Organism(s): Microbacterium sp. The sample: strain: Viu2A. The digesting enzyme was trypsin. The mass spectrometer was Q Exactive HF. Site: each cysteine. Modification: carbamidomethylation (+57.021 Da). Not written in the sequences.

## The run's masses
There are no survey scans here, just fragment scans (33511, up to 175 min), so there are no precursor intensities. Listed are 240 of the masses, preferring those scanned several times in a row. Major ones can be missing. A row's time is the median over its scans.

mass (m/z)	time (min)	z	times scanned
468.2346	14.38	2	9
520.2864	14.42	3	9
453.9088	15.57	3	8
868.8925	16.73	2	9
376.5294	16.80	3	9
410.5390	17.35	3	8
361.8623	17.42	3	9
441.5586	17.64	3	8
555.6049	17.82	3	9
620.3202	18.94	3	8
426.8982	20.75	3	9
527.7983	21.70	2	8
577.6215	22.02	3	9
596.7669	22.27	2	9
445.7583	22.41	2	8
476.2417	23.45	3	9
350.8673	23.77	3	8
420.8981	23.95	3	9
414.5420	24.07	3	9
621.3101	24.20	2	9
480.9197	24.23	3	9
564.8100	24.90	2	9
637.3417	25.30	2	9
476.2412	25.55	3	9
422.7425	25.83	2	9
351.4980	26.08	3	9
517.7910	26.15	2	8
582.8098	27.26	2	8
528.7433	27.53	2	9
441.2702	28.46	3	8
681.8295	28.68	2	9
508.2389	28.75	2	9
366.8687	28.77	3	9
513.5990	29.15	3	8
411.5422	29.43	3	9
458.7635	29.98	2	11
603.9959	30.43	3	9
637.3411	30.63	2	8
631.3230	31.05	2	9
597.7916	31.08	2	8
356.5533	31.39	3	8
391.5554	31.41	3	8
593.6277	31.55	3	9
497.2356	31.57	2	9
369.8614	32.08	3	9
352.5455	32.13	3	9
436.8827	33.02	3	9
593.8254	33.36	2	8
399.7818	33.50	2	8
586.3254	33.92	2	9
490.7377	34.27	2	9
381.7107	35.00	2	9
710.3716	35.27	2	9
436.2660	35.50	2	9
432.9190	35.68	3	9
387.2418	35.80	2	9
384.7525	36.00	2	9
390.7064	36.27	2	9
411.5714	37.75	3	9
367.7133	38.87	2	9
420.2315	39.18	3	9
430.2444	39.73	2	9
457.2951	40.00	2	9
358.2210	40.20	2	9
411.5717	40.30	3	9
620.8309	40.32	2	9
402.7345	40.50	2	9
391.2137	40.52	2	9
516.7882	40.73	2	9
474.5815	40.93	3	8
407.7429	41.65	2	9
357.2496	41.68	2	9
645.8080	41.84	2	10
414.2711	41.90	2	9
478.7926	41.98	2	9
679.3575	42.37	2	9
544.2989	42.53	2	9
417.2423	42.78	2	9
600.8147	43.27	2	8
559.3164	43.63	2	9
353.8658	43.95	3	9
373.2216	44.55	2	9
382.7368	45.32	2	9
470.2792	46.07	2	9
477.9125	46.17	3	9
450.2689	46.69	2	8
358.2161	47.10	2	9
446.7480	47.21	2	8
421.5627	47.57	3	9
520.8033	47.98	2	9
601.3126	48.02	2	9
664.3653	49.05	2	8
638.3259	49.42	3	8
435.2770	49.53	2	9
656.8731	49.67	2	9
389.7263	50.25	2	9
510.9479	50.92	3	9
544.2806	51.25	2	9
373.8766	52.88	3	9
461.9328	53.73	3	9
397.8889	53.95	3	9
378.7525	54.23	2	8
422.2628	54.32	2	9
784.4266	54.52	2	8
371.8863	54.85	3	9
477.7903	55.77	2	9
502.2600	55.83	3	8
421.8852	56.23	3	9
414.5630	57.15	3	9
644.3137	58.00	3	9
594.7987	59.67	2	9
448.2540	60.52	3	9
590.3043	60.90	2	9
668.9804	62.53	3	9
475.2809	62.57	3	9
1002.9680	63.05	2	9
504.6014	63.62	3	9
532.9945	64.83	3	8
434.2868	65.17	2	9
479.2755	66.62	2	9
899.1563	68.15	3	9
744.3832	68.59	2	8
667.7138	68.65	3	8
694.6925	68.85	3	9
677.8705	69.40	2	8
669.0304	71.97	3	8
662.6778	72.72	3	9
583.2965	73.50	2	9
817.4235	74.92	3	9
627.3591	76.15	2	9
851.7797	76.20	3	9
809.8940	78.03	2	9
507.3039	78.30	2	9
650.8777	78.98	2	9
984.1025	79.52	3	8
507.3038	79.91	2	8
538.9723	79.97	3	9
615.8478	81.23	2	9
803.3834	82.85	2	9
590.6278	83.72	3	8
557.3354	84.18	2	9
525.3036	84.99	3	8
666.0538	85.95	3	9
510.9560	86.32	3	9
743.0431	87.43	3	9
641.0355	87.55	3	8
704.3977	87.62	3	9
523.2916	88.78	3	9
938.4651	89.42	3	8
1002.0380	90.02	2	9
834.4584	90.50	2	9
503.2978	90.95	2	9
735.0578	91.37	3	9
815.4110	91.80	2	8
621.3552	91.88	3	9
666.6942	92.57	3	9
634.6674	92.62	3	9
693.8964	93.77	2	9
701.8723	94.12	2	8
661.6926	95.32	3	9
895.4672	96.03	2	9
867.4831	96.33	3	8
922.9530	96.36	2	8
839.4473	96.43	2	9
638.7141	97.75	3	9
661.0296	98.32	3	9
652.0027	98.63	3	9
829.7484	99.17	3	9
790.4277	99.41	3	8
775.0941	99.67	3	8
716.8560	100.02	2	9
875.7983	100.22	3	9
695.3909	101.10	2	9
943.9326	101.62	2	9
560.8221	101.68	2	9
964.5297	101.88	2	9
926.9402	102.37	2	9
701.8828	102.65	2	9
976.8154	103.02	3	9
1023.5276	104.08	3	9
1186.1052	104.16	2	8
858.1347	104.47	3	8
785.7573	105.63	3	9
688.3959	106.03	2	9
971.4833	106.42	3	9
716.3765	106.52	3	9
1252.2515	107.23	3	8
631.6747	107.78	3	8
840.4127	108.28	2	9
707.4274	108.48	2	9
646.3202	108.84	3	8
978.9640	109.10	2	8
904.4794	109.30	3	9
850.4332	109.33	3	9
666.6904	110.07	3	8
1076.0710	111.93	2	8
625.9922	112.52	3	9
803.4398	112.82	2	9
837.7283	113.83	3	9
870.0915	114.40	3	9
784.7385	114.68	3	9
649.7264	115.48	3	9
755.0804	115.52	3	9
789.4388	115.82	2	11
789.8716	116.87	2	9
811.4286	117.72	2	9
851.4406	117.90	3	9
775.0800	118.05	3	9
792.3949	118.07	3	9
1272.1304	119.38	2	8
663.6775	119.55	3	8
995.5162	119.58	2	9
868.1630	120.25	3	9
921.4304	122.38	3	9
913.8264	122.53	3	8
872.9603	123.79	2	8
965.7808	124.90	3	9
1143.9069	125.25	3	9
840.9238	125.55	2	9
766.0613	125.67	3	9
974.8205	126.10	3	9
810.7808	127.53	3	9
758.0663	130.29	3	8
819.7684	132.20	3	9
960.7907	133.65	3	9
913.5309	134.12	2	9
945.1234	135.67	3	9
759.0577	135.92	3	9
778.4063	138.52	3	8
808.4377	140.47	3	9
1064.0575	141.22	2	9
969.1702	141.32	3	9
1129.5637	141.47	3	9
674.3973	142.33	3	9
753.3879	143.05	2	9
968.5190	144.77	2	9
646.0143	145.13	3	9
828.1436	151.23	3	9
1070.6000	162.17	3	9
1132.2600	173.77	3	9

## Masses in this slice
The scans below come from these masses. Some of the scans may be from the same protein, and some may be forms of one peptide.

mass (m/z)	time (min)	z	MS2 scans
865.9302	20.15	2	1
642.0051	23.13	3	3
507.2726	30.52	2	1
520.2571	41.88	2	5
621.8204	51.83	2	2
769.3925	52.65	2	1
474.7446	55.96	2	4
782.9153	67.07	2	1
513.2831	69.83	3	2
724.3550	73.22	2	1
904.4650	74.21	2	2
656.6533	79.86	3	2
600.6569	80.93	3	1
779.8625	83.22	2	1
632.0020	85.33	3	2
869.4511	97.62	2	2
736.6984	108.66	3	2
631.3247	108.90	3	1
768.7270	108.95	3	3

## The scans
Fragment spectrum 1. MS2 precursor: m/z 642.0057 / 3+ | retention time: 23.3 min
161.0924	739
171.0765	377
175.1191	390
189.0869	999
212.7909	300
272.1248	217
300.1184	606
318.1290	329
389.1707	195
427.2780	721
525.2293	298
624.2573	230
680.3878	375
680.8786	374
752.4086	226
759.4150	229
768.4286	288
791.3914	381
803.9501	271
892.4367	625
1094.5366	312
Identified fragments: 175.1191 (y1); 427.2780 (y7^2); 768.4286 (y15^2); 803.9501 (y16^2); 189.0869 (b2); 318.1290 (b3); 389.1707 (b4); 680.3878 (y13-18^2); 680.8786 (y13-17^2); 759.4150 (y15-18^2); 171.0765 (b2-18); 300.1184 (b3-18); 161.0924 (a2); 525.2293 (int. PSGPAD)
Leading candidate: TSEASAPSGPADRRPVAVR (90%)
Protein: Dihydrolipoamide acetyltransferase component of pyruvate dehydrogenase complex (F6W70_14760, A0AAD3ZYM6, Microbacterium maritypicum)

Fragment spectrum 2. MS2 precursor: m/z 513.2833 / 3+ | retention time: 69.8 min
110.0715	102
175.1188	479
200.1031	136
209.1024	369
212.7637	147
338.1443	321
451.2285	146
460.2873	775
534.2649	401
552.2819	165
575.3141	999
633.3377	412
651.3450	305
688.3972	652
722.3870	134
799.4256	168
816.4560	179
Identified fragments: 175.1188 (y1); 460.2873 (y4); 575.3141 (y5); 688.3972 (y6); 816.4560 (y7); 209.1024 (b2); 338.1443 (b3); 451.2285 (b4); 552.2819 (b5); 651.3450 (b6); 722.3870 (b7); 799.4256 (y7-17); 534.2649 (b5-18); 633.3377 (b6-18); 200.1031 (int. AQ); 110.0715 (imm. H)
Leading candidate: AHELTVAQLDTALR (99%)
Protein: Dihydrolipoamide acetyltransferase component of pyruvate dehydrogenase complex (F6W70_14760, A0AAD3ZYM6, Microbacterium maritypicum)

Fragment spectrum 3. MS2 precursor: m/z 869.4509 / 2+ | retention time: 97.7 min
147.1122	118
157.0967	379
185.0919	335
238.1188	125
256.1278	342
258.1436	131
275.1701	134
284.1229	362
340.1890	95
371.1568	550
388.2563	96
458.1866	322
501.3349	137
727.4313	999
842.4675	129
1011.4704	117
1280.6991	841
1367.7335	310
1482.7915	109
Identified fragments: 147.1122 (y1); 275.1701 (y2); 388.2563 (y3); 501.3349 (y4); 727.4313 (y6); 842.4675 (y7); 1280.6991 (y11); 1367.7335 (y12); 1482.7915 (y13); 185.0919 (b2); 256.1278 (b3); 371.1568 (b4); 458.1866 (b5); 1011.4704 (b10); 258.1436 (y2-17); 238.1188 (b3-18); 157.0967 (a2); 284.1229 (int. PAD)
Leading candidate: SPADSPLDLDPELLQK (99%)
Protein: Arginine--tRNA ligase (argS, A0AAD3X4N5, Microbacterium maritypicum)

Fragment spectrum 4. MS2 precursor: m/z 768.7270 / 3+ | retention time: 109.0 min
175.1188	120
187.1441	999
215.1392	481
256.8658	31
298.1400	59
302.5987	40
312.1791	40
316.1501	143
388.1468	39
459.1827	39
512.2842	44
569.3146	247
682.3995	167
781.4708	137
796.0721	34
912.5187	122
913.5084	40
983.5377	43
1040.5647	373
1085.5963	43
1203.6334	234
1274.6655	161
Identified fragments: 175.1188 (y1); 312.1791 (y2); 569.3146 (y5); 682.3995 (y6); 781.4708 (y7); 912.5187 (y8); 983.5377 (y9); 1040.5647 (y10); 1203.6334 (y11); 1274.6655 (y12); 215.1392 (b2); 187.1441 (a2); 298.1400 (int. VDT-18); 316.1501 (int. VDT); 388.1468 (int. SDNA)
Leading candidate: TIVDTISDNAAYGAMVLGTVHR (99%)
Protein: Fumarylacetoacetate hydrolase family protein (NMQ05_05650, A0ACD4B9J6, Microbacterium maritypicum)

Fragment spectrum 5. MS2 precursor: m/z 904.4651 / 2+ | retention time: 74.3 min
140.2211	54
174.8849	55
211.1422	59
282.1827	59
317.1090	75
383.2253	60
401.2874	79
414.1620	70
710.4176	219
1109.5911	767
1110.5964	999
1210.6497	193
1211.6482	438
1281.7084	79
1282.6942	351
Identified fragments: 401.2874 (y3); 710.4176 (y6); 1109.5911 (y10); 1210.6497 (y11); 317.1090 (b3); 414.1620 (b4); 282.1827 (int. PIA); 1110.5964 (y10+i)
Leading candidate: SDNPIATPQSSPPDILR (90%)
Protein: 3,4-dihydroxyphenylacetate 2,3-dioxygenase (hpaD, A0ACD4B909, Microbacterium maritypicum)

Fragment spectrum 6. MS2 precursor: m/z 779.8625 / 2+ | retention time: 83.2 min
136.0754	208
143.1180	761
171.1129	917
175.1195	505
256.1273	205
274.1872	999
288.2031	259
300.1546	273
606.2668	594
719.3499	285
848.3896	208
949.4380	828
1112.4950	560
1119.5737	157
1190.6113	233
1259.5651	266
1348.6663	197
Identified fragments: 175.1195 (y1); 274.1872 (y2); 606.2668 (y5); 719.3499 (y6); 848.3896 (y7); 949.4380 (y8); 1112.4950 (y9); 1259.5651 (y10); 171.1129 (b2); 300.1546 (b3); 143.1180 (a2); 136.0754 (imm. Y)
Leading candidate: AVEFYTELGCDVR (99%)
Protein: 3,4-dihydroxyphenylacetate 2,3-dioxygenase (hpaD, A0ACD4B909, Microbacterium maritypicum)

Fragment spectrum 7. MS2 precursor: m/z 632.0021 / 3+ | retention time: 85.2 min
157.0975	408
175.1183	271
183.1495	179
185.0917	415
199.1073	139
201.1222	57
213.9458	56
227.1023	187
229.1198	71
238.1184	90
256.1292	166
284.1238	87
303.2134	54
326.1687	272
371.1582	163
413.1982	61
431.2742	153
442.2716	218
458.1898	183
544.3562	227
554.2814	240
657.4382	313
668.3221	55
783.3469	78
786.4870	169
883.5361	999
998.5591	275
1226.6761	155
Against scan 3, the neutral mass is about 156.10 Da heavier. Shared peaks include scan 3's b2, b3, b4 and b5. Shifted by that mass: that scan's y1 to 303.2134 (y2 here), y2 to 431.2742 (y3 here), y3 to 544.3562 (y4 here), y4 to 657.4382 (y5 here), y6 to 883.5361 (y7 here).
Identified fragments: 175.1183 (y1); 303.2134 (y2); 431.2742 (y3); 544.3562 (y4); 657.4382 (y5); 786.4870 (y6); 883.5361 (y7); 442.2716 (y7^2); 998.5591 (y8); 1226.6761 (y10); 185.0917 (b2); 256.1292 (b3); 371.1582 (b4); 458.1898 (b5); 668.3221 (b7); 783.3469 (b8); 238.1184 (b3-18); 157.0975 (a2); 199.1073 (int. PE-28); 201.1222 (int. LD-28); 227.1023 (int. PE); 229.1198 (int. LD); 284.1238 (int. PAD); 326.1687 (int. PLD); 554.2814 (int. PLDLD)
Leading candidate: SPADSPLDLDPELLQKR (98%)
Protein: Arginine--tRNA ligase (argS, A0AAD3X4N5, Microbacterium maritypicum)

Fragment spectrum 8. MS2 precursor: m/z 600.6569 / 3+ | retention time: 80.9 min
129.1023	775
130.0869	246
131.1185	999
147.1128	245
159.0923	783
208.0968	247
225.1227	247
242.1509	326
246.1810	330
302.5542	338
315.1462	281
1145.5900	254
Identified fragments: 147.1128 (y1); 246.1810 (y2); 1145.5900 (y10); 242.1509 (b2); 129.1023 (y1-18); 130.0869 (y1-17); 225.1227 (b2-17); 315.1462 (int. GAW); 159.0923 (imm. W)
Leading candidate: LQGAWVDEKEIDAVVK (90%)
Protein: DNA translocase FtsK (PWF71_09565, A0AAJ5SEI1, Microbacterium maritypicum)

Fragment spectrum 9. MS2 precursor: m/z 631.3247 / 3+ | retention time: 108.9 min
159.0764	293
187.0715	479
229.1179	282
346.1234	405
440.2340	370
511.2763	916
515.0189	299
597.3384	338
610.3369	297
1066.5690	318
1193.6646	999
Identified fragments: 440.2340 (y4); 511.2763 (y5); 610.3369 (y6); 1066.5690 (y10); 187.0715 (b2); 159.0764 (a2); 229.1179 (int. VE)
Leading candidate: GEDPTLAAAVEDLVAGHAR (90%)
Protein: Cytochrome c biogenesis protein ResB (MLI01_20580, A0A4Y4BBB3, Microbacterium maritypicum)

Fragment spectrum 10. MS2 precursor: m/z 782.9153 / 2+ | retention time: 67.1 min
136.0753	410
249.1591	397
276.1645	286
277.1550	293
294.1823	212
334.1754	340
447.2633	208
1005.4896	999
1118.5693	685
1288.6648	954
Identified fragments: 276.1645 (y2); 1005.4896 (y8); 1118.5693 (y9); 1288.6648 (y11); 277.1550 (b2); 334.1754 (b3); 447.2633 (b4); 249.1591 (a2); 136.0753 (imm. Y)
Leading candidate: YLGLLDEEKVETR (90%)
Protein: Type I restriction enzyme HsdR N-terminal domain-containing protein (PWF71_01115, A0AAJ5VBS8, Microbacterium maritypicum)

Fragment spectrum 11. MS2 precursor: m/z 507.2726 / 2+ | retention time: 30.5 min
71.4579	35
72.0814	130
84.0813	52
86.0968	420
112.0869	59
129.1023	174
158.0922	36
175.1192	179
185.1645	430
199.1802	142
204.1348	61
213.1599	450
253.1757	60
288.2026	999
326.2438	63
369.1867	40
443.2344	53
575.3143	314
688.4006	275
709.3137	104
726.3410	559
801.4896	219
Identified fragments: 175.1192 (y1); 288.2026 (y2); 369.1867 (b3); 726.3410 (b6); 158.0922 (y1-17); 709.3137 (b6-17); 86.0968 (imm. L/I); 112.0869 (imm. R-17)
Leading candidate: RPDEIDLR (90%)
Protein: Fumarylacetoacetate hydrolase family protein (NMQ05_05650, A0ACD4B9J6, Microbacterium maritypicum)

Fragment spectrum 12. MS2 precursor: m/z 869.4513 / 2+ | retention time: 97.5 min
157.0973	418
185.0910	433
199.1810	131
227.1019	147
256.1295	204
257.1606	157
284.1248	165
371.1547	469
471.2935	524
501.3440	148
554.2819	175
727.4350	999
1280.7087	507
Same precursor as scan 3 and at about the same time. The peaks in common include that scan's b2, b3, b4, y4, y6 and y11.
Identified fragments: 501.3440 (y4); 727.4350 (y6); 1280.7087 (y11); 185.0910 (b2); 256.1295 (b3); 371.1547 (b4); 257.1606 (y2-18); 157.0973 (a2); 227.1019 (int. PE); 284.1248 (int. PAD); 554.2819 (int. PLDLD)
Leading candidate: SPADSPLDLDPELLQK (90%)
Protein: Arginine--tRNA ligase (argS, A0AAD3X4N5, Microbacterium maritypicum)

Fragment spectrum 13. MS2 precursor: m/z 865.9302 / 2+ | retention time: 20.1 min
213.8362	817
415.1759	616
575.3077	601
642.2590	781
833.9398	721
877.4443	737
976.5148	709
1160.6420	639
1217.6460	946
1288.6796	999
Identified fragments: 575.3077 (y6); 877.4443 (y10); 976.5148 (y11); 1160.6420 (y13); 1217.6460 (y14); 1288.6796 (y15); 642.2590 (b7)
Leading candidate: TM(ox)GHAGAIVSGSAGTAQAK (90%)
Protein: Succinate--CoA ligase [ADP-forming] subunit alpha (sucD, A0AAJ5VD31, Microbacterium maritypicum)

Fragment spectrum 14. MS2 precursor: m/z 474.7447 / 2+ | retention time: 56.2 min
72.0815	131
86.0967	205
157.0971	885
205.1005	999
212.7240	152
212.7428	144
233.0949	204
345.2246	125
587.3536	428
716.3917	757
Identified fragments: 716.3917 (y6); 233.0949 (b2); 205.1005 (a2); 72.0815 (imm. V); 86.0967 (imm. L/I)
Leading candidate: MTVELAER (60%)
Protein: Iron-sulfur cluster carrier protein (RSA3_04805, A0A147FA07, Microbacterium testaceum), if the peptide is right

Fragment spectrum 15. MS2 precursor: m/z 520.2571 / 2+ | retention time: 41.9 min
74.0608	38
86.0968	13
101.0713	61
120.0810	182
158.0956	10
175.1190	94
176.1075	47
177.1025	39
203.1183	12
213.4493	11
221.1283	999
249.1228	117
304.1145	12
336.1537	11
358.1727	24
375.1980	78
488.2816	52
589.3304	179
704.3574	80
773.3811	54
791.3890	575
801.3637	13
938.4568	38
Identified fragments: 175.1190 (y1); 375.1980 (y3); 488.2816 (y4); 589.3304 (y5); 704.3574 (y6); 791.3890 (y7); 938.4568 (y8); 249.1228 (b2); 336.1537 (b3); 358.1727 (y3-17); 773.3811 (y7-18); 74.0608 (a1); 221.1283 (a2); 304.1145 (int. SDT); 86.0968 (imm. L/I); 120.0810 (imm. F)
Leading candidate: TFSDTIAER (99%)
Protein: DNA starvation/stationary phase protection protein (F6W70_05315, A0AAD3X3Y5, Microbacterium maritypicum)

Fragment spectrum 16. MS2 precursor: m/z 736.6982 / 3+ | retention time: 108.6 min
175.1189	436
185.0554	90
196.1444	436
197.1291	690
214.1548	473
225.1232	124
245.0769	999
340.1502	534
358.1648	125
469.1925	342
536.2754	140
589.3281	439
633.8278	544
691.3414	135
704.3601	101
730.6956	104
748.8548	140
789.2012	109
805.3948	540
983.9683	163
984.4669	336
Compared with scan 15, this peptide measures about 1168.57 Da heavier. The peaks in common include that scan's y1, y5 and y6.
Identified fragments: 175.1189 (y1); 589.3281 (y5); 704.3601 (y6); 633.8278 (y11^2); 691.3414 (y12^2); 748.8548 (y13^2); 805.3948 (y14^2); 983.9683 (y17^2); 225.1232 (b2-17); 340.1502 (b3-17); 469.1925 (b4-17); 214.1548 (a2); 730.6956 (p-18^3); 245.0769 (int. DE); 984.4669 (y17^2+i)
Leading candidate: QLDEIIDDARTFSDTIAER (90%)
Protein: DNA starvation/stationary phase protection protein (F6W70_05315, A0AAD3X3Y5, Microbacterium maritypicum)

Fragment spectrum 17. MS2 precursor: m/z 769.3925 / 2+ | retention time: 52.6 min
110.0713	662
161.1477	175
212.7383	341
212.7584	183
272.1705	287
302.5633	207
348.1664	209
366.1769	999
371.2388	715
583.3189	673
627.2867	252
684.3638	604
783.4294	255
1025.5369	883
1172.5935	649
Identified fragments: 272.1705 (y2); 371.2388 (y3); 583.3189 (y5); 684.3638 (y6); 783.4294 (y7); 1025.5369 (y9); 1172.5935 (y10); 366.1769 (b3); 627.2867 (b5); 348.1664 (b3-18); 110.0713 (imm. H)
Leading candidate: LDHFNQVTPDVPR (99%)
Protein: 3,4-dihydroxyphenylacetate 2,3-dioxygenase (hpaD, A0ACD4B909, Microbacterium maritypicum)

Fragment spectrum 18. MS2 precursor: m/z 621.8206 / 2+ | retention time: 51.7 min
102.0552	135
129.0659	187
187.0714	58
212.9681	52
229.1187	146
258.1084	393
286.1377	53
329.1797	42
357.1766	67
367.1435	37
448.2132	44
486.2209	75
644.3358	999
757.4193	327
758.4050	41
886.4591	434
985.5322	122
Identified fragments: 448.2132 (y4); 644.3358 (y6); 757.4193 (y7); 886.4591 (y8); 985.5322 (y9); 129.0659 (b2); 258.1084 (b3); 357.1766 (b4); 486.2209 (b5); 329.1797 (a4); 187.0714 (int. GE); 229.1187 (int. EV); 286.1377 (int. GEV); 102.0552 (imm. E)
Leading candidate: AGEVELPVGSER (99%)
Protein: DNA translocase FtsK (PWF71_09565, A0AAJ5SEI1, Microbacterium maritypicum)

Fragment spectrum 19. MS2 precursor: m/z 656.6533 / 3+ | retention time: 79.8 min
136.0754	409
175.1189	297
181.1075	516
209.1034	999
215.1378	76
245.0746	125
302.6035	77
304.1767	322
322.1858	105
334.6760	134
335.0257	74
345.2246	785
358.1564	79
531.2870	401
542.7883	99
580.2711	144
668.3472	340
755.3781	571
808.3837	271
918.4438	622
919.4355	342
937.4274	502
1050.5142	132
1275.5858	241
Identified fragments: 175.1189 (y1); 345.2246 (y3); 531.2870 (y5); 668.3472 (y6); 334.6760 (y6^2); 755.3781 (y7); 918.4438 (y8); 1275.5858 (y11); 209.1034 (b2); 322.1858 (b3); 580.2711 (b5); 808.3837 (b7); 937.4274 (b8); 1050.5142 (b9); 304.1767 (b3-18); 181.1075 (a2); 245.0746 (int. DE); 136.0754 (imm. Y)
Leading candidate: HAIEELDEIYSHADGIR (99%)
Protein: Type I restriction enzyme HsdR N-terminal domain-containing protein (PWF71_01115, A0AAJ5VBS8, Microbacterium maritypicum)

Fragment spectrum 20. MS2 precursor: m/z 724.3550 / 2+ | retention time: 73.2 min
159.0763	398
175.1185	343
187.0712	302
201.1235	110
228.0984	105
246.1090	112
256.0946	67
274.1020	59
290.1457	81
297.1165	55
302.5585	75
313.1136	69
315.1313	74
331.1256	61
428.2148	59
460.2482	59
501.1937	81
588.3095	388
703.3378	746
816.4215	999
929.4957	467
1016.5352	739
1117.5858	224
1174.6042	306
Identified fragments: 175.1185 (y1); 290.1457 (y2); 460.2482 (y4); 588.3095 (y5); 703.3378 (y6); 816.4215 (y7); 929.4957 (y8); 1016.5352 (y9); 1117.5858 (y10); 1174.6042 (y11); 187.0712 (b2); 274.1020 (b3); 331.1256 (b4); 256.0946 (b3-18); 313.1136 (b4-18); 501.1937 (b6-18); 159.0763 (a2); 246.1090 (a3); 201.1235 (int. SL); 315.1313 (int. DQA); 428.2148 (int. IDQA)
Leading candidate: DASGTSLIDQAVDR (99%)
Protein: Arginine--tRNA ligase (argS, A0AAD3X4N5, Microbacterium maritypicum)

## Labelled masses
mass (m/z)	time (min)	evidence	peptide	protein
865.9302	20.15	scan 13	TM(ox)GHAGAIVSGSAGTAQAK	sucD
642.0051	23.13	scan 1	TSEASAPSGPADRRPVAVR	Dihydrolipoamide acetyltransferase component of pyruvate dehydrogenase complex (A0AAD3ZYM6)
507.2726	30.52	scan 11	RPDEIDLR	Fumarylacetoacetate hydrolase family protein (A0ACD4B9J6)
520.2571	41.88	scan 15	TFSDTIAER	DNA starvation/stationary phase protection protein (A0AAD3X3Y5)
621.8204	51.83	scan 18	AGEVELPVGSER	DNA translocase FtsK (A0AAJ5SEI1)
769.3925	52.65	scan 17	LDHFNQVTPDVPR	hpaD
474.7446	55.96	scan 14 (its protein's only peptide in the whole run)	MTVELAER (uncertain)	Iron-sulfur cluster carrier protein (A0A147FA07), if the peptide is right (rests on one peptide)
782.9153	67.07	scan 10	YLGLLDEEKVETR	Type I restriction enzyme HsdR N-terminal domain-containing protein (A0AAJ5VBS8)
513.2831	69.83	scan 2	AHELTVAQLDTALR	Dihydrolipoamide acetyltransferase component of pyruvate dehydrogenase complex (A0AAD3ZYM6)
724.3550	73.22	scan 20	DASGTSLIDQAVDR	argS
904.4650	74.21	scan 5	SDNPIATPQSSPPDILR	hpaD
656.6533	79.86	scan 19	HAIEELDEIYSHADGIR	Type I restriction enzyme HsdR N-terminal domain-containing protein (A0AAJ5VBS8)
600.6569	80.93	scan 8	LQGAWVDEKEIDAVVK	DNA translocase FtsK (A0AAJ5SEI1)
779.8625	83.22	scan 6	AVEFYTELGCDVR	hpaD
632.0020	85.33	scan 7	SPADSPLDLDPELLQKR	argS
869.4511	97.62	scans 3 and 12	SPADSPLDLDPELLQK	argS
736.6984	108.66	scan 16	QLDEIIDDARTFSDTIAER	DNA starvation/stationary phase protection protein (A0AAD3X3Y5)
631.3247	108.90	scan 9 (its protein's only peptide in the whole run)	GEDPTLAAAVEDLVAGHAR	Cytochrome c biogenesis protein ResB (A0A4Y4BBB3) (rests on one peptide)
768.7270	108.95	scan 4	TIVDTISDNAAYGAMVLGTVHR	Fumarylacetoacetate hydrolase family protein (A0ACD4B9J6)

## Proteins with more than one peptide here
- Scans 1 and 2: 2 peptides of Dihydrolipoamide acetyltransferase component of pyruvate dehydrogenase complex (F6W70_14760, A0AAD3ZYM6, Microbacterium maritypicum). These scans cover residues 162-180 and 355-368 of its 473 residues.
- Scans 3, 7, 12 and 20: 3 peptides of Arginine--tRNA ligase (argS, A0AAD3X4N5, Microbacterium maritypicum). These scans cover residues 264-277 and 408-424 of its 554 residues.
- Scans 4 and 11: 2 peptides of Fumarylacetoacetate hydrolase family protein (NMQ05_05650, A0ACD4B9J6, Microbacterium maritypicum). These scans cover residues 151-180 of its 261 residues.
- Scans 5, 6 and 17: 3 peptides of 3,4-dihydroxyphenylacetate 2,3-dioxygenase (hpaD, A0ACD4B909, Microbacterium maritypicum). These scans cover residues 24-40, 113-125 and 176-188 of its 387 residues.
- Scans 8 and 18: 2 peptides of DNA translocase FtsK (PWF71_09565, A0AAJ5SEI1, Microbacterium maritypicum). These scans cover residues 617-628 and 737-752 of its 911 residues.
- Scans 10 and 19: 2 peptides of Type I restriction enzyme HsdR N-terminal domain-containing protein (PWF71_01115, A0AAJ5VBS8, Microbacterium maritypicum). These scans cover residues 324-353 of its 361 residues.
- Scans 15 and 16: 2 peptides of DNA starvation/stationary phase protection protein (F6W70_05315, A0AAD3X3Y5, Microbacterium maritypicum). These scans cover residues 71-89 of its 180 residues.